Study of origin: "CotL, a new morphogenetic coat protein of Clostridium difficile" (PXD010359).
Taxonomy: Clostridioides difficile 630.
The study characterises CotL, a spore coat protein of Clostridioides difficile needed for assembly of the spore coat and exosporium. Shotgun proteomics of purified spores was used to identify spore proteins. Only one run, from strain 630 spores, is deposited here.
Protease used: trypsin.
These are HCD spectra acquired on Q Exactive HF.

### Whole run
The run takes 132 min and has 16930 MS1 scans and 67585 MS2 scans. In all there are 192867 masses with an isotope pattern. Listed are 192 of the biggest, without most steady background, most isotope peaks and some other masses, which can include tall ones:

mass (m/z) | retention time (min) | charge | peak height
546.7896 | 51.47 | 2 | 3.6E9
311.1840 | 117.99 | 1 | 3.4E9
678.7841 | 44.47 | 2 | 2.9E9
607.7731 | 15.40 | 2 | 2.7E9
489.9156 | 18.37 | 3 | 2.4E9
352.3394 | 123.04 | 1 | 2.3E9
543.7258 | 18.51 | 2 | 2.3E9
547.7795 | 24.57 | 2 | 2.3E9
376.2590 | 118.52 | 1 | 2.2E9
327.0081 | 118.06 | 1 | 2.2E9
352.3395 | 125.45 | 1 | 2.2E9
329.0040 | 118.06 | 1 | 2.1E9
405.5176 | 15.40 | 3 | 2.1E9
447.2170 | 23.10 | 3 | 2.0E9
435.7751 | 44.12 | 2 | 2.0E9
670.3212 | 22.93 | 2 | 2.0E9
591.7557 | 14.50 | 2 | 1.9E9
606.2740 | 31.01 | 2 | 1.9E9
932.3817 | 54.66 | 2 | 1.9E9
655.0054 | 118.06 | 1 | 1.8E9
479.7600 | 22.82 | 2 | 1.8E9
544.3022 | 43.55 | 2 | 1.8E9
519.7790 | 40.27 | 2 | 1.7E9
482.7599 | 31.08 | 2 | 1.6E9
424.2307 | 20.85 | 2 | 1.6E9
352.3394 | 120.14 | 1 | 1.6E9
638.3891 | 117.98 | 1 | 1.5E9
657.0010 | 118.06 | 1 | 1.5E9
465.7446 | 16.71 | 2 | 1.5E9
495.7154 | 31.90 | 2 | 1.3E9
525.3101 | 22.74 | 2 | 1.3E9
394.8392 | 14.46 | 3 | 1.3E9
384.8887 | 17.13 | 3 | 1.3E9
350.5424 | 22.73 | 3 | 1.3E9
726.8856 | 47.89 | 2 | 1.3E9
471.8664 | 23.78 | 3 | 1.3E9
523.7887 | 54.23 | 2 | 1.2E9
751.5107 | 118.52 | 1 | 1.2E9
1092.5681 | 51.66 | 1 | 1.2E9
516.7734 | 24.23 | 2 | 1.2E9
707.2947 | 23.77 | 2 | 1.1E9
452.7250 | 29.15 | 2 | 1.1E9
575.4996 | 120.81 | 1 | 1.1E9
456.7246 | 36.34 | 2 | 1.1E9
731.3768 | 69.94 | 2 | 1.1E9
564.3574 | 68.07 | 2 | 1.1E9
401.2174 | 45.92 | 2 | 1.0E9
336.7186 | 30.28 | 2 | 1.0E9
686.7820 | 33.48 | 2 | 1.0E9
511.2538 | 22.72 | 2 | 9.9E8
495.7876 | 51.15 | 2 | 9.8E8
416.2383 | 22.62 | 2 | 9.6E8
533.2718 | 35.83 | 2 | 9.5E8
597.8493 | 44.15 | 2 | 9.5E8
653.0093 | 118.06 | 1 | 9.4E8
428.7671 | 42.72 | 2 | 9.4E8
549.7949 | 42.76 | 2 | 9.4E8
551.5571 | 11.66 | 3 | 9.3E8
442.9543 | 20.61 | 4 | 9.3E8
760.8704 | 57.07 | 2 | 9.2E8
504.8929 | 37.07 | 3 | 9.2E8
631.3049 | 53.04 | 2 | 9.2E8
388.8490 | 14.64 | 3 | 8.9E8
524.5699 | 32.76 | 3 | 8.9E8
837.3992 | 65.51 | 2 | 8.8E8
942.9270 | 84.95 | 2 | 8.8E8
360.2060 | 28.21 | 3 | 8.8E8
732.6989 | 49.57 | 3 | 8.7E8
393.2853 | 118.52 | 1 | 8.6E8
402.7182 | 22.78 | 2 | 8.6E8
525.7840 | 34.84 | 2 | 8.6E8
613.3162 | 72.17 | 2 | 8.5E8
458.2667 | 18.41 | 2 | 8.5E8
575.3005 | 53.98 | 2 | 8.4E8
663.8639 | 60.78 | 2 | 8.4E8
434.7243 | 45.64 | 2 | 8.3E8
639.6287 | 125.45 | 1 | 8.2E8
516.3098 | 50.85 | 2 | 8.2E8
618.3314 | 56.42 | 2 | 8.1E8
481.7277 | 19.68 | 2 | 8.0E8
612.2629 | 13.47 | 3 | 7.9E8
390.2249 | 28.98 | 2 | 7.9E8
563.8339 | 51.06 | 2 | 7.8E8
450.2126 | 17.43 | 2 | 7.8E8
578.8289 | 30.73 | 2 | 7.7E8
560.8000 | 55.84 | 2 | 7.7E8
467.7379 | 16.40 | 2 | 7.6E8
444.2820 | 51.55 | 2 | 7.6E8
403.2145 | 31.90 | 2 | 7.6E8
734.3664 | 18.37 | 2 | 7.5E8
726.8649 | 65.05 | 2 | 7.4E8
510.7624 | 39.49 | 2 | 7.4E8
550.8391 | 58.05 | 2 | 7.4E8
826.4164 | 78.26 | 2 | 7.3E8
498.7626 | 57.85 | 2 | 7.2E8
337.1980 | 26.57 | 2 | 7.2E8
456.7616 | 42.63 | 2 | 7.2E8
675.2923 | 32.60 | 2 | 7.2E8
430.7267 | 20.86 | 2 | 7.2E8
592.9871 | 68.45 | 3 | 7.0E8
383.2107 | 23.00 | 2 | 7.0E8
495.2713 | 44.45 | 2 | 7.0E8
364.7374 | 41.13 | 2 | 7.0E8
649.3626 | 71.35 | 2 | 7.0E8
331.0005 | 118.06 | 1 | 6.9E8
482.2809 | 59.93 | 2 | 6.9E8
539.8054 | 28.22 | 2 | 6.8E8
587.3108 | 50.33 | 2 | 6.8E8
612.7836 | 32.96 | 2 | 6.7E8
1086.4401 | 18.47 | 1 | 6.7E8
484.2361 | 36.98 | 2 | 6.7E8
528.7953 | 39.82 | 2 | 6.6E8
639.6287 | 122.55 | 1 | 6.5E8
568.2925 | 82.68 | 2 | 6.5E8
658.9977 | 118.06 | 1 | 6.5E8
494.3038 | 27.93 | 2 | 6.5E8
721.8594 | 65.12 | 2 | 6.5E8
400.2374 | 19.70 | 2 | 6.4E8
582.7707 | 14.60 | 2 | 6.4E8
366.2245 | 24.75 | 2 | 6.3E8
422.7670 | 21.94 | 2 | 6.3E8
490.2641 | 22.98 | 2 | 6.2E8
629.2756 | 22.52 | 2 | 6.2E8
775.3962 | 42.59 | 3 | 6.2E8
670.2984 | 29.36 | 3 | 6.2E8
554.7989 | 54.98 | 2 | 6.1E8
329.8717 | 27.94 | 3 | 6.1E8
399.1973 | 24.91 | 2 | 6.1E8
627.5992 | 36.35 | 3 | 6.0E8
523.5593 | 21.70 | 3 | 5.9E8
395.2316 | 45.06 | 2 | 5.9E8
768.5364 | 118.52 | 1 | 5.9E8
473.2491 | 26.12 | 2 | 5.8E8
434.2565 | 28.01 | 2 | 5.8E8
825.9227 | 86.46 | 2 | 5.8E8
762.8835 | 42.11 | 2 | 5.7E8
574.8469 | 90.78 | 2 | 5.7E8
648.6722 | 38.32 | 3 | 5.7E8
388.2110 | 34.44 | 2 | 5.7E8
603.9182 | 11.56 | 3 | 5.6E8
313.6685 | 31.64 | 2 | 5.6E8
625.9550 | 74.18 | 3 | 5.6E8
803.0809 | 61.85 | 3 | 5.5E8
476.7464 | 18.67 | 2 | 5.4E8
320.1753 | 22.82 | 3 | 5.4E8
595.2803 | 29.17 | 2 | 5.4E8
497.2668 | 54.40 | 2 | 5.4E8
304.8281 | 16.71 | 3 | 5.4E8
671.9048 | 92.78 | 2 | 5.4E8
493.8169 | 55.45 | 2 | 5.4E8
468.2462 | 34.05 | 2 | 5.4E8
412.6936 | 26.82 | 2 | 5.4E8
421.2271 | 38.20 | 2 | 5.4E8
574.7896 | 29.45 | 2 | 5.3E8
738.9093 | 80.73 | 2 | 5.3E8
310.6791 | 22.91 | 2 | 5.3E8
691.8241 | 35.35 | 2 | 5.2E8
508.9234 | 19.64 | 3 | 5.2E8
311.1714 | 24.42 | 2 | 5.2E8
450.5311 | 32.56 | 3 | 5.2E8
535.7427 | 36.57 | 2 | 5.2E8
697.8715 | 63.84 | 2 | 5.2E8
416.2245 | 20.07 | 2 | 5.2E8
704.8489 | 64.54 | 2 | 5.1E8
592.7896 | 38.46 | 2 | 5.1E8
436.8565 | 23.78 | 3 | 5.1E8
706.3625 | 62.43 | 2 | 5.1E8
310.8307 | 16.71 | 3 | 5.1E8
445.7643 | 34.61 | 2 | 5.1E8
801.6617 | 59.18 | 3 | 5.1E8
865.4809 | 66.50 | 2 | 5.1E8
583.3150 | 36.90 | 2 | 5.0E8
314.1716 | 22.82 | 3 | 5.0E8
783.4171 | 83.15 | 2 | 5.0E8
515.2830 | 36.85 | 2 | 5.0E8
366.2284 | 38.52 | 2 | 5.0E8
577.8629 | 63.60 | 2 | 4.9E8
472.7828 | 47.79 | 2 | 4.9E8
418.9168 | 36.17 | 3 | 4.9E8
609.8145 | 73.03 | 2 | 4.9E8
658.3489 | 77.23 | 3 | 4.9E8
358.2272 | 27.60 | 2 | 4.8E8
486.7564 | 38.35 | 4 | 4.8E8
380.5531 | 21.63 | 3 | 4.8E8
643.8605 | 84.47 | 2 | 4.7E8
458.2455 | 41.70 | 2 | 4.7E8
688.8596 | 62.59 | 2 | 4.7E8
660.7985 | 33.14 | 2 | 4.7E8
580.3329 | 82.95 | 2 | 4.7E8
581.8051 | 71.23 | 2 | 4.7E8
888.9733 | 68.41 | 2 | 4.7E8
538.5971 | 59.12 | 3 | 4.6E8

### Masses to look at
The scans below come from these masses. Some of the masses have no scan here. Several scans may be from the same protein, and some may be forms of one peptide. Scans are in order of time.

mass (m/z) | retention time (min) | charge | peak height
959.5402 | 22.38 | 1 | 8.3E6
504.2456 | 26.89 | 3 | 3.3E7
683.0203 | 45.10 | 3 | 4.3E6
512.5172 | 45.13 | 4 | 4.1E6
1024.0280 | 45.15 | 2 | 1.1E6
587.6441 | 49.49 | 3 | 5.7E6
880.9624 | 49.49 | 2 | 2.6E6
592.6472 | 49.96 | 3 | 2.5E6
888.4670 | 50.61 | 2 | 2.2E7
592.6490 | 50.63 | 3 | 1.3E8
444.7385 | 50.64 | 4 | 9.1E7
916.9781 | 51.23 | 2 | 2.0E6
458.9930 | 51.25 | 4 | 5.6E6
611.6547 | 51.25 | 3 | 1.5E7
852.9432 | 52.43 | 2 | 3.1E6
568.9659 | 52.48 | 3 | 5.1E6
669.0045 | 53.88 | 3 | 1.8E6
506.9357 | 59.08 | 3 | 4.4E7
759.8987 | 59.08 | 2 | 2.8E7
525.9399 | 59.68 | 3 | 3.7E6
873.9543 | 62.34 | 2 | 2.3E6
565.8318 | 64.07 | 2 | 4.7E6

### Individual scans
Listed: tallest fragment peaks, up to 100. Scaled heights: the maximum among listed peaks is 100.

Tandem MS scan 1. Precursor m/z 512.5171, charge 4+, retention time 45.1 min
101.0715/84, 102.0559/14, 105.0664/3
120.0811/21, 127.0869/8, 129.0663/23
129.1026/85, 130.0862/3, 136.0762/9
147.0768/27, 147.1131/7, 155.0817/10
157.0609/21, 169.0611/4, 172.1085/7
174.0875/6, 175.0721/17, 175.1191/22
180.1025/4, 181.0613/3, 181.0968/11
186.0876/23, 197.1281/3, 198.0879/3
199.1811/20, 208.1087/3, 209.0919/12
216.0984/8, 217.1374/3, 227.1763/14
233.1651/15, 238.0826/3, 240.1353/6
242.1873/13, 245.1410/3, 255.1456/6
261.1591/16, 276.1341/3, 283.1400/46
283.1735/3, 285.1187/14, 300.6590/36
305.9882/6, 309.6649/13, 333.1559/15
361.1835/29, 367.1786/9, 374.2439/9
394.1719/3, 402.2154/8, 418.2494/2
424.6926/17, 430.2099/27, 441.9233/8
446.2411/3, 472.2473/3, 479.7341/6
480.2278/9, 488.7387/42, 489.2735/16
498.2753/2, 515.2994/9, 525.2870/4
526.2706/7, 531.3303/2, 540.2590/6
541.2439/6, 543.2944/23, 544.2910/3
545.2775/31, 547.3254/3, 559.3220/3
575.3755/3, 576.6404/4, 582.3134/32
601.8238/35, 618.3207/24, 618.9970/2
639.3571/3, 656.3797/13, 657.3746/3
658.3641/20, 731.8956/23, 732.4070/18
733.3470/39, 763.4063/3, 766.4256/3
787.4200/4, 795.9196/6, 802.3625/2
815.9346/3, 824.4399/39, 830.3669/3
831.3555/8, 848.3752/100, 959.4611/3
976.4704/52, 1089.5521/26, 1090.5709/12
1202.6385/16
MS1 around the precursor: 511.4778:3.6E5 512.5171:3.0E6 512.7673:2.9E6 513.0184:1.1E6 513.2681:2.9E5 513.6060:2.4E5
Possible sequences:
* SSQPGQFIIIKN[Deamidated]DEKGER (99%)
From: Ferredoxin--NADP(+) reductase subunit alpha (CD630_15360, Q18C55)
Annotated peaks: Imm-Q = 101.0715 | Imm-E = 102.0559 | Imm-F = 120.0811 | int. PG-CO = 127.0869 | a2 = 147.0768 | int. PG = 155.0817 | b2-H2O = 157.0609 | b2 = 175.0721 | y1 = 175.1191 | y3 2+ = 181.0968 | int. GQ = 186.0876 | int. SQ-H2O = 198.0879 | int. II-CO = 199.1811 | int. SQ = 216.0984 | int. II = 227.1763 | int. FI-CO = 233.1651 | int. IK = 242.1873 | y4 2+ = 245.1410 | int. FI = 261.1591 | int. QF = 276.1341 | int. QPG = 283.1400 | b3-H2O = 285.1187 | y5-H2O 2+ = 300.6590 | y5 2+ = 309.6649 | int. GQF = 333.1559 | y3 = 361.1835 | y6 2+ = 367.1786 | int. FII = 374.2439 | y7 2+ = 424.6926 | int. PGQF = 430.2099 | int. GQFI = 446.2411 | y4-NH3 = 472.2473 | y8-H2O 2+ = 479.7341 | y8-NH3 2+ = 480.2278 | y8 2+ = 488.7387 | y4 = 489.2735 | int. PGQFI = 543.2944 | y9 2+ = 545.2775 | y15 3+ = 582.3134 | y10 2+ = 601.8238 | y5 = 618.3207 | int. PGQFII = 656.3797 | y11 2+ = 658.3641 | y12 2+ = 731.8956 | y6 = 733.3470 | y13-NH3 2+ = 787.4200 | y14-NH3 2+ = 815.9346 | y14 2+ = 824.4399 | y7-H2O = 830.3669 | y7-NH3 = 831.3555 | y7 = 848.3752 | y8 = 976.4704 | y9 = 1089.5521 | y10 = 1202.6385

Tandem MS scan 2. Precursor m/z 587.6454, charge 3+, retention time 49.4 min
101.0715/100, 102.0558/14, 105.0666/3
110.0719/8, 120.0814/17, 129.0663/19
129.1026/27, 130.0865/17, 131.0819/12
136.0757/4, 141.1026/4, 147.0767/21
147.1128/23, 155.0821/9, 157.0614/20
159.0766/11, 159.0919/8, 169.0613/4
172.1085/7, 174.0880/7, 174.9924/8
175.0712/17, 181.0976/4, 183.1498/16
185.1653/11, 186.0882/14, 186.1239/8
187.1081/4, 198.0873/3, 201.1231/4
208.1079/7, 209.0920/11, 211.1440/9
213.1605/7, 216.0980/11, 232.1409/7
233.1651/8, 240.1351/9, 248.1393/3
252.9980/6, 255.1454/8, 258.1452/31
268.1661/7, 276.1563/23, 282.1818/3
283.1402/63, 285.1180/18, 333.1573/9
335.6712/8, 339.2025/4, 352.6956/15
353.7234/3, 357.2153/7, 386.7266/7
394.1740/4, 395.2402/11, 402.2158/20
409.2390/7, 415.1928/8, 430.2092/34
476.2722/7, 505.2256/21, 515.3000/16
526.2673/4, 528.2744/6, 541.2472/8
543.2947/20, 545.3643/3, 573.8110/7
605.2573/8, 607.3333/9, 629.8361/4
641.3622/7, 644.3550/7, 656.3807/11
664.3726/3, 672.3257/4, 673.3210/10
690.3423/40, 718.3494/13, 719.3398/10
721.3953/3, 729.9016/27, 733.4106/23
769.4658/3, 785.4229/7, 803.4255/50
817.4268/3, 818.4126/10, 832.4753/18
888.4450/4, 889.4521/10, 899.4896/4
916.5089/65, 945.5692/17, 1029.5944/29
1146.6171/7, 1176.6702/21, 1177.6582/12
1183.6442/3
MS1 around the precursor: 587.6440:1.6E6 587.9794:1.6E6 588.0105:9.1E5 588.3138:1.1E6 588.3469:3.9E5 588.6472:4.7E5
Against scan 1, this peptide measures about 286.12 Da lighter. The peaks in common include that scan's b2. Moved by the same mass, divided by the ion's charge: scan 1's y8 to 690.3423 (y5 here), y9 to 803.4255 (y6 here), y9 2+ to 402.2158 (y6 2+ here), y10 to 916.5089 (y7 here), y11 2+ to 515.3000 (y8 2+ here).
Possible sequences:
* SSQPGQFIIIK[Carbamidomethyl]NDEK (90%)
From: Ferredoxin--NADP(+) reductase subunit alpha (CD630_15360, Q18C55)
Annotated peaks: Imm-Q = 101.0715 | Imm-E = 102.0558 | Imm-F = 120.0814 | y1-H2O = 129.1026 | y1-NH3 = 130.0865 | a2 = 147.0767 | y1 = 147.1128 | b2-H2O = 157.0614 | b2 = 175.0712 | y2-H2O = 258.1452 | y2 = 276.1563 | int. QPG = 283.1402 | b3-H2O = 285.1180 | int. GQF = 333.1573 | y6 2+ = 402.2158 | int. K[Carbamidomethyl]ND = 415.1928 | int. PGQF = 430.2092 | y4 = 505.2256 | y8 2+ = 515.3000 | int. IK[Carbamidomethyl]ND = 528.2744 | int. PGQFI = 543.2947 | y10-NH3 2+ = 644.3550 | int. PGQFII = 656.3807 | y5-H2O = 672.3257 | y5-NH3 = 673.3210 | y5 = 690.3423 | y12 2+ = 729.9016 | y6-H2O = 785.4229 | y6 = 803.4255 | y7-NH3 = 899.4896 | y7 = 916.5089 | y8 = 1029.5944 | y9 = 1176.6702

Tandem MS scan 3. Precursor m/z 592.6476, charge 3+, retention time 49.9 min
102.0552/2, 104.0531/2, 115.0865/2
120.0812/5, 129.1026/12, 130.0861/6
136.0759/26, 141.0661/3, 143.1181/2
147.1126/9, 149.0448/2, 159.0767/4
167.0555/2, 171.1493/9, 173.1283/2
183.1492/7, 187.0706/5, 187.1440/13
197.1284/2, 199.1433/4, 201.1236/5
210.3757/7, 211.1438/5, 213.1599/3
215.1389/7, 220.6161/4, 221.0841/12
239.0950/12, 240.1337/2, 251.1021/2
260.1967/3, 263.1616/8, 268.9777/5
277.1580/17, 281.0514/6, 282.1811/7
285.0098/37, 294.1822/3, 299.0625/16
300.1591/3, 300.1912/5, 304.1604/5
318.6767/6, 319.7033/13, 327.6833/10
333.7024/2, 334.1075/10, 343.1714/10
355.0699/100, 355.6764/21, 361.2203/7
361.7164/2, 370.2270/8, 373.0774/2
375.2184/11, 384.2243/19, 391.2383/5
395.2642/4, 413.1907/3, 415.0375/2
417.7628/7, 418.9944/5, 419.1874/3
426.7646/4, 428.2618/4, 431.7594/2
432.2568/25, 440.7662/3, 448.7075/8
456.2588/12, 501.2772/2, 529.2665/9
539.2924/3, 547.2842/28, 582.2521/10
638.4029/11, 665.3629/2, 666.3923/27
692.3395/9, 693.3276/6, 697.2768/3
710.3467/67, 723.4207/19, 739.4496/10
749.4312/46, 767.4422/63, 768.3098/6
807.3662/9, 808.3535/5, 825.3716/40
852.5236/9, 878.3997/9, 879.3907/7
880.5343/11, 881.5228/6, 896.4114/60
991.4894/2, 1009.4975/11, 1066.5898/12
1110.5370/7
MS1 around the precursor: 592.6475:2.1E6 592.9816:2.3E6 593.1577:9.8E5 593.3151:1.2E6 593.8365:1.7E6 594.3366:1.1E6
Possible sequences:
* GERIPLTIADYDREK (99%)
From: Ferredoxin--NADP(+) reductase subunit alpha (CD630_15360, Q18C55)
Annotated peaks: Imm-E = 102.0552 | y1-H2O = 129.1026 | y1-NH3 = 130.0861 | Imm-Y = 136.0759 | y1 = 147.1126 | a2 = 159.0767 | int. IP-CO = 183.1492 | b2 = 187.0706 | int. LT-CO = 187.1440 | int. LT-H2O = 197.1284 | int. IP = 211.1438 | int. LT = 215.1389 | b5 2+ = 277.1580 | b6 2+ = 333.7024 | b3 = 343.1714 | y5 2+ = 355.6764 | b7-H2O 2+ = 375.2184 | b7 2+ = 384.2243 | y6 2+ = 413.1907 | a4 = 428.2618 | b8-H2O 2+ = 431.7594 | y3 = 432.2568 | b8 2+ = 440.7662 | y7 2+ = 448.7075 | b4 = 456.2588 | y4-H2O = 529.2665 | y4 = 547.2842 | a6 = 638.4029 | b6 = 666.3923 | y5-H2O = 692.3395 | y5-NH3 = 693.3276 | y5 = 710.3467 | a7 = 739.4496 | b7-H2O = 749.4312 | b7 = 767.4422 | y6-H2O = 807.3662 | y6-NH3 = 808.3535 | y6 = 825.3716 | y7-H2O = 878.3997 | y7-NH3 = 879.3907 | b8 = 880.5343 | y7 = 896.4114 | y8-H2O = 991.4894 | y8 = 1009.4975 | b10 = 1066.5898 | y9 = 1110.5370

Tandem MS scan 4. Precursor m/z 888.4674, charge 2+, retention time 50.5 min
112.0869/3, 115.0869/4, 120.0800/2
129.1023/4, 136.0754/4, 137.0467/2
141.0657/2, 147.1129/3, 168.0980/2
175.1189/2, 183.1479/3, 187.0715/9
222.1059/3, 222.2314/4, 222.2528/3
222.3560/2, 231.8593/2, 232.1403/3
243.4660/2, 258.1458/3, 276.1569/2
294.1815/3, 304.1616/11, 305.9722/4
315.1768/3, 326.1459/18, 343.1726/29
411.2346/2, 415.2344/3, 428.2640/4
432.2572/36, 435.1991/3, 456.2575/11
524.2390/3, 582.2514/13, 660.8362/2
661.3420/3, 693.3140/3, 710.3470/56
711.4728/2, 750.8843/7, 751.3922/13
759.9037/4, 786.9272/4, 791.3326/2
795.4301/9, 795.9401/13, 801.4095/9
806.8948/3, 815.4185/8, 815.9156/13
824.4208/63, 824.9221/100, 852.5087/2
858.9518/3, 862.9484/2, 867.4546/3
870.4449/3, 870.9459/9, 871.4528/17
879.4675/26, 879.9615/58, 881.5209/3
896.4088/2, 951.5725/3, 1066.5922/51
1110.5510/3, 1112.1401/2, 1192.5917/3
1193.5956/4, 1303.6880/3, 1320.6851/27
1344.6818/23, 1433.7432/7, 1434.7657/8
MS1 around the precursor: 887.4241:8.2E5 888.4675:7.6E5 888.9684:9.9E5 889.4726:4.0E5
Same neutral mass as scan 3, in a different charge state. Recurring here: that scan's b3, b4, b10, y1, y3, y5, y7 and y9.
Possible sequences:
* GERIPLTIADYDREK (99%)
From: Ferredoxin--NADP(+) reductase subunit alpha (CD630_15360, Q18C55)
Annotated peaks: Imm-R-NH3 = 112.0869 | y1-H2O = 129.1023 | Imm-Y = 136.0754 | y1 = 147.1129 | b2 = 187.0715 | y2-H2O = 258.1458 | y2 = 276.1569 | a3 = 315.1768 | b3-NH3 = 326.1459 | b3 = 343.1726 | y3-NH3 = 415.2344 | a4 = 428.2640 | y3 = 432.2572 | int. YDR = 435.1991 | b4 = 456.2575 | y11 2+ = 660.8362 | y11 2+ 13C = 661.3420 | y5-NH3 = 693.3140 | y5 = 710.3470 | b13 2+ = 750.8843 | b13 2+ 13C = 751.3922 | y13-NH3 2+ = 786.9272 | y13 2+ = 795.4301 | b14-NH3 2+ = 806.8948 | b14 2+ = 815.4185 | b14 2+ 13C = 815.9156 | precursor-H2O 2+ = 879.4675 | precursor-NH3 2+ = 879.9615 | y7 = 896.4088 | b9 = 951.5725 | b10 = 1066.5922 | y9 = 1110.5510 | y11 = 1320.6851 | b12 = 1344.6818 | y12 = 1433.7432

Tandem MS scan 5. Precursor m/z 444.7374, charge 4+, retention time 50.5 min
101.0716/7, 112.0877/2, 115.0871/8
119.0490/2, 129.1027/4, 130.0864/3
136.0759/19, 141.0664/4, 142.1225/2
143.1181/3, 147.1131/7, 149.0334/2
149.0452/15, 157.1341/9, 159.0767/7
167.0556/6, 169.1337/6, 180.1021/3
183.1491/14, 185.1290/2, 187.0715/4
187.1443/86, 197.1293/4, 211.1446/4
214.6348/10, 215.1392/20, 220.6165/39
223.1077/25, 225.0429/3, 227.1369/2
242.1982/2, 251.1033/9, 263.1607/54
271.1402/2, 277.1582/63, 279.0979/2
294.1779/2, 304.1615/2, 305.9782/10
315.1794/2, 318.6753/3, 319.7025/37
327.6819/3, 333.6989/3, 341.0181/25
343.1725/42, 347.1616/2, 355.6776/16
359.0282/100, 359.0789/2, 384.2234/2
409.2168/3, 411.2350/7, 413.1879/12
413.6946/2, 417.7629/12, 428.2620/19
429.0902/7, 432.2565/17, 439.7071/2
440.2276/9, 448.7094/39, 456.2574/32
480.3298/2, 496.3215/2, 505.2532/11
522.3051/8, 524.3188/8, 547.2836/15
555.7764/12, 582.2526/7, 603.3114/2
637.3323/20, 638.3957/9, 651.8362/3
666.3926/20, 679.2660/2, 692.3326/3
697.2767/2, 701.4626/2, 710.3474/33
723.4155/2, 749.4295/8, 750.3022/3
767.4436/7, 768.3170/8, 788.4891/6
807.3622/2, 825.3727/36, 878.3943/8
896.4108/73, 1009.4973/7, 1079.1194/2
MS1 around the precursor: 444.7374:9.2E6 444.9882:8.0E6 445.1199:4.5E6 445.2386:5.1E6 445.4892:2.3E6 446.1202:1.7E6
Same neutral mass as scan 4, in a different charge state and at about the same time. The peaks in common include that scan's b2, b3, b4, y1, y3, y5 and y7.
Possible sequences:
* GERIPLTIADYDREK (99%)
From: Ferredoxin--NADP(+) reductase subunit alpha (CD630_15360, Q18C55)
Annotated peaks: Imm-R-NH3 = 112.0877 | y1-H2O = 129.1027 | y1-NH3 = 130.0864 | Imm-Y = 136.0759 | y1 = 147.1131 | int. IA-CO = 157.1341 | a2 = 159.0767 | int. IP-CO = 183.1491 | int. IA = 185.1290 | b2 = 187.0715 | int. LT-CO = 187.1443 | int. LT-H2O = 197.1293 | int. IP = 211.1446 | int. LT = 215.1392 | int. DY-CO = 251.1033 | b5 2+ = 277.1582 | int. DY = 279.0979 | a3 = 315.1794 | b6 2+ = 333.6989 | b3 = 343.1725 | y5-NH3 2+ = 347.1616 | y5 2+ = 355.6776 | b7 2+ = 384.2234 | y6 2+ = 413.1879 | a4 = 428.2620 | y3 = 432.2565 | y7-H2O 2+ = 439.7071 | y7 2+ = 448.7094 | b4 = 456.2574 | int. RIPL = 480.3298 | y8 2+ = 505.2532 | y4 = 547.2836 | y9 2+ = 555.7764 | y10-H2O 2+ = 603.3114 | a6 = 638.3957 | y11-H2O 2+ = 651.8362 | b6 = 666.3926 | y5-H2O = 692.3326 | y5 = 710.3474 | b7-H2O = 749.4295 | b7 = 767.4436 | y6-H2O = 807.3622 | y6 = 825.3727 | y7-H2O = 878.3943 | y7 = 896.4108 | y8 = 1009.4973

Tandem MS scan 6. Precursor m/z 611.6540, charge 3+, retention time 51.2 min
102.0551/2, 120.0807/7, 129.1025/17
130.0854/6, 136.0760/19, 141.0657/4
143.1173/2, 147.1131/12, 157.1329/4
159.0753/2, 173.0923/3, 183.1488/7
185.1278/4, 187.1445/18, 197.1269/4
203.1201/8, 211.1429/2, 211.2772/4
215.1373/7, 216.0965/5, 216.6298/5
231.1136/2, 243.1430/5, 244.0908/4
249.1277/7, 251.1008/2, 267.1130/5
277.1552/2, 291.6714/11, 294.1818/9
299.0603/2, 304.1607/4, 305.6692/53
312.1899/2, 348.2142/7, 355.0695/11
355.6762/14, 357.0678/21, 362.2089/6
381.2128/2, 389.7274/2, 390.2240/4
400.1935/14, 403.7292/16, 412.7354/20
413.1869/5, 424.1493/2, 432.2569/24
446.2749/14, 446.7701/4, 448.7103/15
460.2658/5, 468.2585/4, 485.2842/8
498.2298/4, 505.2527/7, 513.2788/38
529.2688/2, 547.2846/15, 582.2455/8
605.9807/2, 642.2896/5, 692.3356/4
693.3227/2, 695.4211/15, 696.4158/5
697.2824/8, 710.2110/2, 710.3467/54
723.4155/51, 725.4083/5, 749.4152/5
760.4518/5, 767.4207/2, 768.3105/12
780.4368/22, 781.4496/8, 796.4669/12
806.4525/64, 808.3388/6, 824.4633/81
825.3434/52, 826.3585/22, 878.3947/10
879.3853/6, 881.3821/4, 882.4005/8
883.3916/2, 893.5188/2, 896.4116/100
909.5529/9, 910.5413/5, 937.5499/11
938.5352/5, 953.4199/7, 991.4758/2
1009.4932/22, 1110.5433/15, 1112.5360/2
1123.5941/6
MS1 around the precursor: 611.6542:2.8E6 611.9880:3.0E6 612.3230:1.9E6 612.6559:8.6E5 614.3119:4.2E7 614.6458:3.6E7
Compared with scan 3, the neutral mass is about 57.02 Da heavier. Shared peaks include scan 3's y4, y5, y5 2+, y6 2+, y7, y7 2+, y8 and y9. Moved by the same mass, divided by the ion's charge: that scan's b2 to 244.0908, b3 to 400.1935, b4 to 513.2788, b5 2+ to 305.6692, b6 to 723.4155.
Possible sequences:
* [Carbamidomethyl]-GERIPLTIADYDREK (70%)
* anything else (30%)
From: Ferredoxin--NADP(+) reductase subunit alpha (CD630_15360, Q18C55), if the peptide is right
Annotated peaks: Imm-E = 102.0551 | y1-H2O = 129.1025 | y1-NH3 = 130.0854 | Imm-Y = 136.0760 | y1 = 147.1131 | int. IA-CO = 157.1329 | int. IP-CO = 183.1488 | int. IA = 185.1278 | int. LT-CO = 187.1445 | int. LT-H2O = 197.1269 | int. IP = 211.1429 | int. LT = 215.1373 | a2 = 216.0965 | y3 2+ = 216.6298 | b2 = 244.0908 | int. PLT-H2O = 294.1818 | b5 2+ = 305.6692 | int. PLT = 312.1899 | y5 2+ = 355.6762 | b6 2+ = 362.2089 | b3 = 400.1935 | b7-H2O 2+ = 403.7292 | b7 2+ = 412.7354 | y6 2+ = 413.1869 | y3 = 432.2569 | y7 2+ = 448.7103 | a4 = 485.2842 | y8 2+ = 505.2527 | b4 = 513.2788 | y4-H2O = 529.2688 | y4 = 547.2846 | precursor-NH3 3+ = 605.9807 | y5-H2O = 692.3356 | y5-NH3 = 693.3227 | a6 = 695.4211 | y5 = 710.3467 | b6 = 723.4155 | a7 = 796.4669 | b7-H2O = 806.4525 | y6-NH3 = 808.3388 | b7 = 824.4633 | y7-H2O = 878.3947 | y7-NH3 = 879.3853 | y7 = 896.4116 | a8 = 909.5529 | b8 = 937.5499 | y8-H2O = 991.4758 | y8 = 1009.4932 | y9 = 1110.5433

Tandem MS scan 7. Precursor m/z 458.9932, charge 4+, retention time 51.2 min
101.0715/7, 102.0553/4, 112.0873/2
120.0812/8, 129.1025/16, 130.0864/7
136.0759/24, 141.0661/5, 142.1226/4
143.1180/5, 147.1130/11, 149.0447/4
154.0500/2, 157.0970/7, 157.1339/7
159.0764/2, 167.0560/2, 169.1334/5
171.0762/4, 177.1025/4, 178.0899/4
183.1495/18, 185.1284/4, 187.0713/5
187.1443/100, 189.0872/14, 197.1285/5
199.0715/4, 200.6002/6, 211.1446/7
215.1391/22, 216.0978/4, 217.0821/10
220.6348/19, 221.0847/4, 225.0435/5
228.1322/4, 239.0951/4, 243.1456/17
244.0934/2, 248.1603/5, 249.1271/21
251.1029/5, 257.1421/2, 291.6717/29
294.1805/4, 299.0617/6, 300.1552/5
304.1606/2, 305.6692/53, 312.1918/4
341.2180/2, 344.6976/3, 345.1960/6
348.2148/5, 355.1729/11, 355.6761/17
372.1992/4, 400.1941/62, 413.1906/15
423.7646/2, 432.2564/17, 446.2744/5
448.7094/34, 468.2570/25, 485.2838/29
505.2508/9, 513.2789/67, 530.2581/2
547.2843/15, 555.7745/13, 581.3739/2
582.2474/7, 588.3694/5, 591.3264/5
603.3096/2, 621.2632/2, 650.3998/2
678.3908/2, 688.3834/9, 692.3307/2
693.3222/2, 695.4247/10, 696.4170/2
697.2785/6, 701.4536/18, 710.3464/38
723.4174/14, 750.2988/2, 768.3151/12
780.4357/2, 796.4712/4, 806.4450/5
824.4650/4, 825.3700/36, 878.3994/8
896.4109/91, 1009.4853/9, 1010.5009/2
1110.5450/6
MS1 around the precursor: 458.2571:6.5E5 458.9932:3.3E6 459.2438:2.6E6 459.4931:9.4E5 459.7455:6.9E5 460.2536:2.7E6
Relative to scan 3, the neutral mass is about 57.02 Da heavier. Recurring here: scan 3's y4, y5, y5 2+, y6, y6 2+, y7, y7 2+ and y9. Moved by the same mass, divided by the ion's charge: scan 3's b2 to 244.0934, b3 to 400.1941, b4 to 513.2789, b5 2+ to 305.6692, b6 to 723.4174.
Possible sequences:
* [Carbamidomethyl]-GERIPLTIADYDREK (65%)
* GE[Carbamidomethyl]RIPLTIADYDREK (5%)
* anything else (30%)
The doubt is over which residue is modified.
From: Ferredoxin--NADP(+) reductase subunit alpha (CD630_15360, Q18C55), if the peptide is right
Annotated peaks (first sequence): Imm-E = 102.0553 | Imm-R-NH3 = 112.0873 | y1-H2O = 129.1025 | y1-NH3 = 130.0864 | Imm-Y = 136.0759 | y1 = 147.1130 | int. IA-CO = 157.1339 | int. AD-CO = 159.0764 | int. IP-CO = 183.1495 | int. IA = 185.1284 | int. AD = 187.0713 | int. LT-CO = 187.1443 | int. LT-H2O = 197.1285 | b3 2+ = 200.6002 | int. IP = 211.1446 | int. LT = 215.1391 | a2 = 216.0978 | b2 = 244.0934 | b4 2+ = 257.1421 | int. PLT-H2O = 294.1805 | int. IAD = 300.1552 | b5 2+ = 305.6692 | int. PLT = 312.1918 | y5 2+ = 355.6761 | a3 = 372.1992 | b3 = 400.1941 | y6 2+ = 413.1906 | y3 = 432.2564 | y7 2+ = 448.7094 | a4 = 485.2838 | y8 2+ = 505.2508 | b4 = 513.2789 | y4-NH3 = 530.2581 | y4 = 547.2843 | y9 2+ = 555.7745 | y10-H2O 2+ = 603.3096 | y5-H2O = 692.3307 | y5-NH3 = 693.3222 | a6 = 695.4247 | y5 = 710.3464 | b6 = 723.4174 | a7 = 796.4712 | b7-H2O = 806.4450 | b7 = 824.4650 | y6 = 825.3700 | y7-H2O = 878.3994 | y7 = 896.4109 | y9 = 1110.5450

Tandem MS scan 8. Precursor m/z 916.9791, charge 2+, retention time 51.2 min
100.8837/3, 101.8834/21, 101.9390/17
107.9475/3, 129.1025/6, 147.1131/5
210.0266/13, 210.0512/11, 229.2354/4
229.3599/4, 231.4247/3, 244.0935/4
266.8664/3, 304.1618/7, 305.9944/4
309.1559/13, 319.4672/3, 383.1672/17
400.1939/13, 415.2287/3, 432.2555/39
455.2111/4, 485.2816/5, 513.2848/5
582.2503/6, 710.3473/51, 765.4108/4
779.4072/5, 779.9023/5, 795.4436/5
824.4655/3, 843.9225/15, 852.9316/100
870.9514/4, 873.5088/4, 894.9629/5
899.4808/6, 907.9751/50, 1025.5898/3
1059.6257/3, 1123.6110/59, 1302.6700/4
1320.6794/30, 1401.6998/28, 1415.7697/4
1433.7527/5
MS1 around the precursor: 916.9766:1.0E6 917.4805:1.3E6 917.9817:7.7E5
Against scan 3, the neutral mass is about 57.02 Da heavier. Recurring here: that scan's y1, y3 and y5. Shifted by that mass: that scan's b2 to 244.0935, b3 to 400.1939, b4 to 513.2848, b7 to 824.4655, b10 to 1123.6110.
Possible sequences:
* [Carbamidomethyl]-GERIPLTIADYDREK (60%)
* GE[Carbamidomethyl]RIPLTIADYDREK (10%)
* anything else (30%)
The doubt is over which residue is modified.
From: Ferredoxin--NADP(+) reductase subunit alpha (CD630_15360, Q18C55), if the peptide is right
Annotated peaks (first sequence): y1-H2O = 129.1025 | y1 = 147.1131 | b2 = 244.0935 | b3-NH3 = 383.1672 | b3 = 400.1939 | y3-NH3 = 415.2287 | y3 = 432.2555 | a4 = 485.2816 | b4 = 513.2848 | y5 = 710.3473 | b13 2+ = 779.4072 | b13 2+ 13C = 779.9023 | y13 2+ = 795.4436 | b7 = 824.4655 | b14 2+ = 843.9225 | precursor-H2O 2+ = 907.9751 | b10 = 1123.6110 | y11-H2O = 1302.6700 | y11 = 1320.6794 | b12 = 1401.6998 | y12-H2O = 1415.7697 | y12 = 1433.7527

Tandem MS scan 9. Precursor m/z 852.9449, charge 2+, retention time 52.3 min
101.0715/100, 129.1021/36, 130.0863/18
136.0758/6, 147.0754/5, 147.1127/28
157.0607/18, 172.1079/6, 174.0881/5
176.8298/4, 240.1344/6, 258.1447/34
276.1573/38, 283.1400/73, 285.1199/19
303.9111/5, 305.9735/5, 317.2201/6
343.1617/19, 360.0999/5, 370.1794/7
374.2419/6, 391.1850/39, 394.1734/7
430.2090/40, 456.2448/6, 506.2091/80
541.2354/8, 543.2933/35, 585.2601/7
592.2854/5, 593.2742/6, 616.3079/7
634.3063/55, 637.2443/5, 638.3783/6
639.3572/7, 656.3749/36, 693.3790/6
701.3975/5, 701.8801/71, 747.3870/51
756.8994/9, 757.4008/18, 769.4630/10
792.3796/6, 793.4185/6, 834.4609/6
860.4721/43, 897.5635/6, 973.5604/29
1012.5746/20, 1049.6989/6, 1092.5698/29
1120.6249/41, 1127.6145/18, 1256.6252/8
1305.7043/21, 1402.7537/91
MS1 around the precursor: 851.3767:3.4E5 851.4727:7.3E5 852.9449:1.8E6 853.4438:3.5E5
Relative to scan 2, this peptide measures about 56.04 Da lighter. Shared peaks include scan 2's y1 and y2. Moved by the same mass: that scan's y5 to 634.3063, y6 to 747.3870, y7 to 860.4721, y8 to 973.5604, y9 to 1120.6249.
Possible sequences:
* SSQPGQFIIIKN[Deamidated]DEK (99%)
From: Ferredoxin--NADP(+) reductase subunit alpha (CD630_15360, Q18C55)
Annotated peaks: Imm-Q = 101.0715 | y1-H2O = 129.1021 | y1-NH3 = 130.0863 | a2 = 147.0754 | y1 = 147.1127 | b2-H2O = 157.0607 | y2-H2O = 258.1447 | y2 = 276.1573 | int. QPG = 283.1400 | b3-H2O = 285.1199 | int. FII = 374.2419 | y3 = 391.1850 | int. PGQF = 430.2090 | y4 = 506.2091 | int. PGQFI = 543.2933 | b6 = 585.2601 | y5 = 634.3063 | int. PGQFII = 656.3749 | y12-NH3 2+ = 693.3790 | y12 2+ = 701.8801 | y6 = 747.3870 | y13-H2O 2+ = 756.8994 | y13-NH3 2+ = 757.4008 | y7 = 860.4721 | y8 = 973.5604 | y9 = 1120.6249 | y11 = 1305.7043 | y12 = 1402.7537

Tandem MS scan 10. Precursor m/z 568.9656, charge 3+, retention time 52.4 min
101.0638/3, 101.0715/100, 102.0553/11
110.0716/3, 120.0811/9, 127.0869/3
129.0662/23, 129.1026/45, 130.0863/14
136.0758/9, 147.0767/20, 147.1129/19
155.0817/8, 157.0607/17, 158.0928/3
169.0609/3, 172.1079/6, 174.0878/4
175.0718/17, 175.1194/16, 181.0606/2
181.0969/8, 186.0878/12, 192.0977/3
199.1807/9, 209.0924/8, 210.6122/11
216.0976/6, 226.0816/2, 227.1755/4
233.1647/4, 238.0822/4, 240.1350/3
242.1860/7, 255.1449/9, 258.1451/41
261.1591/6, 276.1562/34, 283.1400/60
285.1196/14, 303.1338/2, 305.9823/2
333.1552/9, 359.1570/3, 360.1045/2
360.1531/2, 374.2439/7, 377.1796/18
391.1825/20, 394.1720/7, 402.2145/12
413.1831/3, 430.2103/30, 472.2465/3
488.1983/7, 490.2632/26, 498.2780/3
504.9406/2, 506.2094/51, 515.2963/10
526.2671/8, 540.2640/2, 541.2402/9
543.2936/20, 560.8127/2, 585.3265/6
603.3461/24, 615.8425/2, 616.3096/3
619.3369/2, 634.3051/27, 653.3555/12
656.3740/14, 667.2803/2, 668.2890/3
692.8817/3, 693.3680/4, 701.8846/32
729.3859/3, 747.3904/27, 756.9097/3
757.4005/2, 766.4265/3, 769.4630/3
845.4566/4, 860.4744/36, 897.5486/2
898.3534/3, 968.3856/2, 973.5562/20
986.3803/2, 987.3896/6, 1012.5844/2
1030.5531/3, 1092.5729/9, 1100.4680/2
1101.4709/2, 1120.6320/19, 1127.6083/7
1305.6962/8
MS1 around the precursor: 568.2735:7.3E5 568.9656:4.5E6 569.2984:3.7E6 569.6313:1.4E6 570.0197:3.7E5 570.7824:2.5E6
The same neutral mass as scan 9, at another charge and at about the same time. Recurring here: scan 9's y4, y5, y6, y7, y8, y9, y11 and y12 2+.
Possible sequences:
* SSQPGQFIIIKN[Deamidated]DEK (99%)
From: Ferredoxin--NADP(+) reductase subunit alpha (CD630_15360, Q18C55)
Annotated peaks: Imm-Q = 101.0715 | Imm-E = 102.0553 | Imm-F = 120.0811 | int. PG-CO = 127.0869 | y1-H2O = 129.1026 | y1-NH3 = 130.0863 | a2 = 147.0767 | y1 = 147.1129 | int. PG = 155.0817 | b2-H2O = 157.0607 | int. GQ-CO = 158.0928 | b2 = 175.0718 | int. GQ = 186.0878 | int. II-CO = 199.1807 | int. SQ = 216.0976 | int. II = 227.1755 | int. FI-CO = 233.1647 | int. IK = 242.1860 | y2-H2O = 258.1451 | int. FI = 261.1591 | y2 = 276.1562 | int. QPG = 283.1400 | b3-H2O = 285.1196 | b3 = 303.1338 | int. GQF = 333.1552 | int. KN[Deamidated]D = 359.1570 | int. N[Deamidated]DE = 360.1045 | int. FII = 374.2439 | y3 = 391.1825 | int. PGQF = 430.2103 | y4-H2O = 488.1983 | y4 = 506.2094 | int. PGQFI = 543.2936 | y9 2+ = 560.8127 | y10-H2O 2+ = 615.8425 | y5 = 634.3051 | y11 2+ = 653.3555 | int. PGQFII = 656.3740 | y12-H2O 2+ = 692.8817 | y12-NH3 2+ = 693.3680 | y12 2+ = 701.8846 | y6-H2O = 729.3859 | y6 = 747.3904 | y13-H2O 2+ = 756.9097 | y13-NH3 2+ = 757.4005 | y7 = 860.4744 | y8 = 973.5562 | y9 = 1120.6320 | y11 = 1305.6962

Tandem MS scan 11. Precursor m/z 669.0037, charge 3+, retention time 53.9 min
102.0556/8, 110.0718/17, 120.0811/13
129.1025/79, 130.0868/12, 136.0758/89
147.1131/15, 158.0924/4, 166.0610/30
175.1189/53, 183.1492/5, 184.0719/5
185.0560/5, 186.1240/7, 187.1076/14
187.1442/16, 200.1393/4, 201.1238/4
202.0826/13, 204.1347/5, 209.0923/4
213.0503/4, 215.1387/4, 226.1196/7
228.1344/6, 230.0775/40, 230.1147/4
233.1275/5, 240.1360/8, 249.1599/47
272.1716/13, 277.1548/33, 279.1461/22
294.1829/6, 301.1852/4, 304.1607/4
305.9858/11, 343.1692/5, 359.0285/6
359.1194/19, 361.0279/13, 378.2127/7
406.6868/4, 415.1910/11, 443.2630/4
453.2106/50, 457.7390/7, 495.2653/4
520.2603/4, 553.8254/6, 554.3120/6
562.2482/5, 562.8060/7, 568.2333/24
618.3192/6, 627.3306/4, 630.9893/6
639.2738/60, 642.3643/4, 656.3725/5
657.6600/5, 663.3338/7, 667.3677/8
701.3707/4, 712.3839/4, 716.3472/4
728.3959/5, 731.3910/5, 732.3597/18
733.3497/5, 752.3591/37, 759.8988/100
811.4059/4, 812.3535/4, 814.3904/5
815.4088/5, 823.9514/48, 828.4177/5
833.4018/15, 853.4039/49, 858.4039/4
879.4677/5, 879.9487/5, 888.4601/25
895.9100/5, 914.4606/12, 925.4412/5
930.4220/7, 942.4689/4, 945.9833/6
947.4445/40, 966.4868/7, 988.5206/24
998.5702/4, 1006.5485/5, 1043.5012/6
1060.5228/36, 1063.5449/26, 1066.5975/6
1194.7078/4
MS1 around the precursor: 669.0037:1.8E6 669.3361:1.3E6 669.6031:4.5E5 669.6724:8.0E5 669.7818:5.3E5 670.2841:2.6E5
Possible sequences:
* NDEKGERIPLTIADYDR (99%)
From: Ferredoxin--NADP(+) reductase subunit alpha (CD630_15360, Q18C55)
Annotated peaks: Imm-E = 102.0556 | Imm-Y = 136.0758 | y1-NH3 = 158.0924 | y1 = 175.1189 | int. KG = 186.1240 | int. LT-CO = 187.1442 | a2 = 202.0826 | b2-NH3 = 213.0503 | int. LT = 215.1387 | b2 = 230.0775 | b3 = 359.1194 | b7-NH3 2+ = 406.6868 | b7 2+ = 415.1910 | y3 = 453.2106 | b9 2+ = 520.2603 | y4 = 568.2333 | b11-H2O 2+ = 618.3192 | b11 2+ = 627.3306 | y16 3+ = 630.9893 | y5 = 639.2738 | precursor-NH3 3+ = 663.3338 | y12 2+ = 731.3910 | y6 = 752.3591 | y13 2+ = 759.8988 | b7-NH3 = 812.3535 | y14 2+ = 823.9514 | y7 = 853.4039 | y15-H2O 2+ = 879.4677 | y15-NH3 2+ = 879.9487 | y15 2+ = 888.4601 | b8-NH3 = 925.4412 | b8 = 942.4689 | y16 2+ = 945.9833 | y8 = 966.4868 | y9 = 1063.5449

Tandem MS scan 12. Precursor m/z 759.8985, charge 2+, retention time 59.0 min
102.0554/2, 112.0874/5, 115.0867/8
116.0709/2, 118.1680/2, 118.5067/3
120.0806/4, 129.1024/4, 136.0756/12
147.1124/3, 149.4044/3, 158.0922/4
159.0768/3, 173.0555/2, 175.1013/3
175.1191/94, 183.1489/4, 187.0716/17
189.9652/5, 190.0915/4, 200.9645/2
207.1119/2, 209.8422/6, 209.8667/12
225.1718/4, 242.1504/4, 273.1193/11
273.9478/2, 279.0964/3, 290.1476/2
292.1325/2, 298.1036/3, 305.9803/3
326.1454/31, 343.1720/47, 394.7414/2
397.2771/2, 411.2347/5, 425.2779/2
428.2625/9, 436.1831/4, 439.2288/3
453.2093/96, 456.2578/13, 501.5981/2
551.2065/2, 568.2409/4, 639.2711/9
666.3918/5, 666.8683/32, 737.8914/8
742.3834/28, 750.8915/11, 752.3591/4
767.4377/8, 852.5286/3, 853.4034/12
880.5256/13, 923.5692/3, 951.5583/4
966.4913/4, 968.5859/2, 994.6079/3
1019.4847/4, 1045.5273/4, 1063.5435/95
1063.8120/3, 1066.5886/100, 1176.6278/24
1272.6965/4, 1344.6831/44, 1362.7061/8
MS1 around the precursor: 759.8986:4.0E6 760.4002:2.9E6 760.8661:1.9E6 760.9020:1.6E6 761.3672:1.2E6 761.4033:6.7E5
Against scan 4, this peptide measures about 257.14 Da lighter. Shared peaks include that scan's b2, b3, b4, b9, b10 and b12. Moved by the same mass: that scan's y3 to 175.1191 (y1 here), y5 to 453.2093 (y3 here), y7 to 639.2711 (y5 here), y9 to 853.4034 (y7 here), y11 to 1063.5435 (y9 here).
Possible sequences:
* GERIPLTIADYDR (99%)
From: Ferredoxin--NADP(+) reductase subunit alpha (CD630_15360, Q18C55)
Annotated peaks: Imm-E = 102.0554 | Imm-R-NH3 = 112.0874 | Imm-Y = 136.0756 | y1-NH3 = 158.0922 | a2 = 159.0768 | y1 = 175.1191 | b2 = 187.0716 | y2-NH3 = 273.1193 | int. DY = 279.0964 | y2 = 290.1476 | b3-NH3 = 326.1454 | b3 = 343.1720 | int. IPLT = 425.2779 | a4 = 428.2625 | y3-NH3 = 436.1831 | b4-NH3 = 439.2288 | y3 = 453.2093 | b4 = 456.2578 | y4-NH3 = 551.2065 | y4 = 568.2409 | y5 = 639.2711 | b6 = 666.3918 | y11 2+ = 666.8683 | precursor-H2O 2+ = 750.8915 | y6 = 752.3591 | b7 = 767.4377 | a8 = 852.5286 | y7 = 853.4034 | b8 = 880.5256 | a9 = 923.5692 | b9 = 951.5583 | y8 = 966.4913 | y9-H2O = 1045.5273 | y9 = 1063.5435 | b10 = 1066.5886 | y10 = 1176.6278 | b12 = 1344.6831

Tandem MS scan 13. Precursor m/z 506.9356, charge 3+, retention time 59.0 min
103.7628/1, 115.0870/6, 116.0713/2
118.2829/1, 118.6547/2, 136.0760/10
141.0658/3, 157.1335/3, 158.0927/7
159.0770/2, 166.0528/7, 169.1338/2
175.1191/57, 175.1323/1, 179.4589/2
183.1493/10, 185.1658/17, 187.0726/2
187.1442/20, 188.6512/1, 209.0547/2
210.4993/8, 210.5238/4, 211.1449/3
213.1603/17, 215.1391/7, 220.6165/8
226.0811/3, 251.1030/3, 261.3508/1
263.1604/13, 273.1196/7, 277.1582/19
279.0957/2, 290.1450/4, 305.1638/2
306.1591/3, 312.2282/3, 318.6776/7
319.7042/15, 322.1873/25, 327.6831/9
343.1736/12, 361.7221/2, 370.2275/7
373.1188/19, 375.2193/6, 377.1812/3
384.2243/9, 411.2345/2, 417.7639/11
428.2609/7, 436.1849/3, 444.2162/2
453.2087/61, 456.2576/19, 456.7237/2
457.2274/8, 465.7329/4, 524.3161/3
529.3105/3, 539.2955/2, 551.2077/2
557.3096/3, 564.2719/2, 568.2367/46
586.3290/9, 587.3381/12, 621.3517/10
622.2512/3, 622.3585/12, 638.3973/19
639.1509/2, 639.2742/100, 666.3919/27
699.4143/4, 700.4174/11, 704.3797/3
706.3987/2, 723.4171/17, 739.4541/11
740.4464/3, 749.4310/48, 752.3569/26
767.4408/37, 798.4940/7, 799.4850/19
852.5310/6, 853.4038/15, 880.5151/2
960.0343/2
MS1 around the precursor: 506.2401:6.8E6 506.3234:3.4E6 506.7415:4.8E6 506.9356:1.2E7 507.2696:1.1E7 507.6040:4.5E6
The same neutral mass as scan 12, in a different charge state and at about the same time. Shared peaks include that scan's b7, y1, y2, y3, y4, y5, y6 and y7.
Possible sequences:
* GERIPLTIADYDR (99%)
From: Ferredoxin--NADP(+) reductase subunit alpha (CD630_15360, Q18C55)
Annotated peaks: Imm-Y = 136.0760 | y1-NH3 = 158.0927 | a2 = 159.0770 | y1 = 175.1191 | int. IP-CO = 183.1493 | b2 = 187.0726 | int. LT-CO = 187.1442 | int. IP = 211.1449 | int. LT = 215.1391 | int. DY-CO = 251.1030 | y2-NH3 = 273.1196 | b5 2+ = 277.1582 | int. DY = 279.0957 | y2 = 290.1450 | b3 = 343.1736 | b7-H2O 2+ = 375.2193 | b7 2+ = 384.2243 | a4 = 428.2609 | y3-NH3 = 436.1849 | y3 = 453.2087 | b4 = 456.2576 | y4-NH3 = 551.2077 | y4 = 568.2367 | y5-NH3 = 622.2512 | a6 = 638.3973 | y5 = 639.2742 | b6 = 666.3919 | b7-H2O = 749.4310 | y6 = 752.3569 | b7 = 767.4408 | y7 = 853.4038
Likely interfering peptide: VIVLGSGPIR (2+), giving b2 = 213.1603 | b3 = 312.2282 | y5 = 529.3105 | y6 = 586.3290 | y7 = 699.4143

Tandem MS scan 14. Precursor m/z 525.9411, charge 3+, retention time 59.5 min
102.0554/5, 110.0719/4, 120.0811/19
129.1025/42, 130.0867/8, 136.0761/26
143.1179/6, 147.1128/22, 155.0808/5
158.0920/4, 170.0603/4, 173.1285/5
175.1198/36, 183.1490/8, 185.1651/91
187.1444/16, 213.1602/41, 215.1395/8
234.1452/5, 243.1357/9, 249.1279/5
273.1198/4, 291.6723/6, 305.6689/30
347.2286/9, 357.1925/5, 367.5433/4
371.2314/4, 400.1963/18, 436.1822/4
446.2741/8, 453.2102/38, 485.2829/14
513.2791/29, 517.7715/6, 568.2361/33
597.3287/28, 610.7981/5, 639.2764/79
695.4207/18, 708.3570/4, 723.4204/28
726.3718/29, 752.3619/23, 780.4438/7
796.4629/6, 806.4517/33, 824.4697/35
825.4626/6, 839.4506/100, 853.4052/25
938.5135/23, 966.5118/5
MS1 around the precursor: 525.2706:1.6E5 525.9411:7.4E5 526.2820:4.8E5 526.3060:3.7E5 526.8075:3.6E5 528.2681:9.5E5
Relative to scan 13, the neutral mass is about 57.02 Da heavier. The peaks in common include that scan's y1, y3, y4, y5, y6 and y7. Moved by the same mass, divided by the ion's charge: that scan's b3 to 400.1963, b4 to 513.2791, b5 2+ to 305.6689, b6 to 723.4204, b7 to 824.4697.
Possible sequences:
* [Carbamidomethyl]-GERIPLTIADYDR (65%)
* GE[Carbamidomethyl]RIPLTIADYDR (5%)
* anything else (30%)
The doubt is over which residue is modified.
From: Ferredoxin--NADP(+) reductase subunit alpha (CD630_15360, Q18C55), if the peptide is right
Annotated peaks (first sequence): Imm-E = 102.0554 | Imm-Y = 136.0761 | y1-NH3 = 158.0920 | y1 = 175.1198 | int. LT-CO = 187.1444 | int. LT = 215.1395 | y2-NH3 = 273.1198 | b5 2+ = 305.6689 | b3 = 400.1963 | y3-NH3 = 436.1822 | y3 = 453.2102 | a4 = 485.2829 | b4 = 513.2791 | y4 = 568.2361 | y5 = 639.2764 | a6 = 695.4207 | b6 = 723.4204 | y6 = 752.3619 | b7-H2O = 806.4517 | b7 = 824.4697 | y7 = 853.4052

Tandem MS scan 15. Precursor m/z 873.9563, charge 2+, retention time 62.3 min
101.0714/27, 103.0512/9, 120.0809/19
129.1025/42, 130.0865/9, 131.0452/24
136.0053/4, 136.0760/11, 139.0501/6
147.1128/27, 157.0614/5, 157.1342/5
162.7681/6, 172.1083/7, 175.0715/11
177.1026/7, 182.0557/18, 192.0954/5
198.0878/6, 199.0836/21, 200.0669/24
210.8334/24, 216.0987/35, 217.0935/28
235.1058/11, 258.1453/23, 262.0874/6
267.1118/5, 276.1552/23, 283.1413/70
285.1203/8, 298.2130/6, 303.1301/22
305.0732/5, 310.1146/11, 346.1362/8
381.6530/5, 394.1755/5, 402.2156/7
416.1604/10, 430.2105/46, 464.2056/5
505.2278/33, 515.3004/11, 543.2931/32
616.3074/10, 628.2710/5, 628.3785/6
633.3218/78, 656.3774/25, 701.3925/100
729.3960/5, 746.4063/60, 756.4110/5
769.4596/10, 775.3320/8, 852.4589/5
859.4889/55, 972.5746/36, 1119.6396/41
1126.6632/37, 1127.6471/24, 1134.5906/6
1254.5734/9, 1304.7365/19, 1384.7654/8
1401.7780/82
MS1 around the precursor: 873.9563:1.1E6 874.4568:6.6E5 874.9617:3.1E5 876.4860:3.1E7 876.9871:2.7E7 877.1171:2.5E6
Compared with scan 2, this peptide measures about 14.02 Da lighter. Shared peaks include scan 2's y1, y2 and y4.
Possible sequences:
* [Carbamyl]-SSQPGQFIIIKNDEK (75%)
* anything else (25%)
From: Ferredoxin--NADP(+) reductase subunit alpha (CD630_15360, Q18C55), if the peptide is right
Annotated peaks: Imm-Q = 101.0714 | a1 = 103.0512 | Imm-F = 120.0809 | y1-H2O = 129.1025 | y1-NH3 = 130.0865 | b1 = 131.0452 | y1 = 147.1128 | int. SQ-H2O = 198.0878 | b2-H2O = 200.0669 | int. SQ = 216.0987 | y2-H2O = 258.1453 | y2 = 276.1552 | int. QPG = 283.1413 | b3 = 346.1362 | int. PGQF = 430.2105 | y4 = 505.2278 | int. PGQFI = 543.2931 | b6 = 628.2710 | y5 = 633.3218 | int. PGQFII = 656.3774 | y12 2+ = 701.3925 | y6 = 746.4063 | y13-H2O 2+ = 756.4110 | b7 = 775.3320 | y7 = 859.4889 | y8 = 972.5746 | y9 = 1119.6396 | y11 = 1304.7365 | y12 = 1401.7780

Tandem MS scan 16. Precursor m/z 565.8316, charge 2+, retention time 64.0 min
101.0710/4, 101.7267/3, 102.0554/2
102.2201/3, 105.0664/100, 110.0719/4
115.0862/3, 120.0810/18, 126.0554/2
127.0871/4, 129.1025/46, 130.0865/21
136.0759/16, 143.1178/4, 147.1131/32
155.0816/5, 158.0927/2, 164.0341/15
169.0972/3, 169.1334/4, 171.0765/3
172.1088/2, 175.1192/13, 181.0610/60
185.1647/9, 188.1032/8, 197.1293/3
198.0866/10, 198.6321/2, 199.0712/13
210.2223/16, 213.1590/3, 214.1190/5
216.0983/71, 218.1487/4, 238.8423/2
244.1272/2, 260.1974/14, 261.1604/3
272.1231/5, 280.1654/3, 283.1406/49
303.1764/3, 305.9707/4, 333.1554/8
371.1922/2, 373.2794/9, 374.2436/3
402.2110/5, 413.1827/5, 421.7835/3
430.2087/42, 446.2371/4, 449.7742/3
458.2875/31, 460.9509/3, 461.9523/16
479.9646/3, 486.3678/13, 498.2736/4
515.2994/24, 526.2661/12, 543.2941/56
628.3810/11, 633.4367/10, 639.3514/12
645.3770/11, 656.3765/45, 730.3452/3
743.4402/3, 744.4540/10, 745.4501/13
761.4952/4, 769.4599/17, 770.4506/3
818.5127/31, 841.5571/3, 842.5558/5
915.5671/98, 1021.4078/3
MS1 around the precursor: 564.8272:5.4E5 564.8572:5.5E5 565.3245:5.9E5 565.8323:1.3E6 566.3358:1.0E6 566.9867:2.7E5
Possible sequences:
* SQPGQFIIIK (99%)
From: Ferredoxin--NADP(+) reductase subunit alpha (CD630_15360, Q18C55)
Annotated peaks: Imm-Q = 101.0710 | Imm-F = 120.0810 | y1-H2O = 129.1025 | y1-NH3 = 130.0865 | y1 = 147.1131 | a2 = 188.1032 | b2-H2O = 198.0866 | b2-NH3 = 199.0712 | b2 = 216.0983 | y2 = 260.1974 | int. QPG = 283.1406 | int. GQF = 333.1554 | y3 = 373.2794 | int. FII = 374.2436 | int. PGQF = 430.2087 | int. GQFI = 446.2371 | y8-NH3 2+ = 449.7742 | y8 2+ = 458.2875 | y4 = 486.3678 | int. PGQFI = 543.2941 | y5 = 633.4367 | int. PGQFII = 656.3765 | y6 = 761.4952 | y7 = 818.5127 | y8 = 915.5671

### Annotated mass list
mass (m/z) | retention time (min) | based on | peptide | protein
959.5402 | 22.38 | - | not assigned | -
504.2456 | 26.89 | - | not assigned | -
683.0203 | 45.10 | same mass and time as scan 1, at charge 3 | SSQPGQFIIIKN[Deamidated]DEKGER | Ferredoxin--NADP(+) reductase subunit alpha (Q18C55)
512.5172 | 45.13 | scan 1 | SSQPGQFIIIKN[Deamidated]DEKGER | Ferredoxin--NADP(+) reductase subunit alpha (Q18C55)
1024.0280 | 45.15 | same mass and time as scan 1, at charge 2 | SSQPGQFIIIKN[Deamidated]DEKGER | Ferredoxin--NADP(+) reductase subunit alpha (Q18C55)
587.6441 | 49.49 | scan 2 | SSQPGQFIIIK[Carbamidomethyl]NDEK | Ferredoxin--NADP(+) reductase subunit alpha (Q18C55)
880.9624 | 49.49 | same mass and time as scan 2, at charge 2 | SSQPGQFIIIK[Carbamidomethyl]NDEK | Ferredoxin--NADP(+) reductase subunit alpha (Q18C55)
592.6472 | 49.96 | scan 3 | GERIPLTIADYDREK | Ferredoxin--NADP(+) reductase subunit alpha (Q18C55)
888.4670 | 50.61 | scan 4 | GERIPLTIADYDREK | Ferredoxin--NADP(+) reductase subunit alpha (Q18C55)
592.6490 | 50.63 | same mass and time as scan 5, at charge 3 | GERIPLTIADYDREK | Ferredoxin--NADP(+) reductase subunit alpha (Q18C55)
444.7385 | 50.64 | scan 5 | GERIPLTIADYDREK | Ferredoxin--NADP(+) reductase subunit alpha (Q18C55)
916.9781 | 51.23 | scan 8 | [Carbamidomethyl]-GERIPLTIADYDREK (uncertain) | Ferredoxin--NADP(+) reductase subunit alpha (Q18C55), if the peptide is right
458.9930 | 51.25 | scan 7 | [Carbamidomethyl]-GERIPLTIADYDREK (uncertain) | Ferredoxin--NADP(+) reductase subunit alpha (Q18C55), if the peptide is right
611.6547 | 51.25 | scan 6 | [Carbamidomethyl]-GERIPLTIADYDREK (uncertain) | Ferredoxin--NADP(+) reductase subunit alpha (Q18C55), if the peptide is right
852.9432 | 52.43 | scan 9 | SSQPGQFIIIKN[Deamidated]DEK | Ferredoxin--NADP(+) reductase subunit alpha (Q18C55)
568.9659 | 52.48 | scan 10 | SSQPGQFIIIKN[Deamidated]DEK | Ferredoxin--NADP(+) reductase subunit alpha (Q18C55)
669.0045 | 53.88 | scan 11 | NDEKGERIPLTIADYDR | Ferredoxin--NADP(+) reductase subunit alpha (Q18C55)
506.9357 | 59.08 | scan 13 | GERIPLTIADYDR | Ferredoxin--NADP(+) reductase subunit alpha (Q18C55)
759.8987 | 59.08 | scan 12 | GERIPLTIADYDR | Ferredoxin--NADP(+) reductase subunit alpha (Q18C55)
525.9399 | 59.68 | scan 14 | [Carbamidomethyl]-GERIPLTIADYDR (uncertain) | Ferredoxin--NADP(+) reductase subunit alpha (Q18C55), if the peptide is right
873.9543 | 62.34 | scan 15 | [Carbamyl]-SSQPGQFIIIKNDEK (uncertain) | Ferredoxin--NADP(+) reductase subunit alpha (Q18C55), if the peptide is right
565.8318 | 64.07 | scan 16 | SQPGQFIIIK | Ferredoxin--NADP(+) reductase subunit alpha (Q18C55)

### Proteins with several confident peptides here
- Scans 1, 2, 3, 4, 5, 9, 10, 11, 12, 13 and 16: 6 peptides of Ferredoxin--NADP(+) reductase subunit alpha (CD630_15360, Q18C55). These scans cover residues 28-57 of its 297 residues. Scans 6, 7, 8, 14 and 15 may belong here too.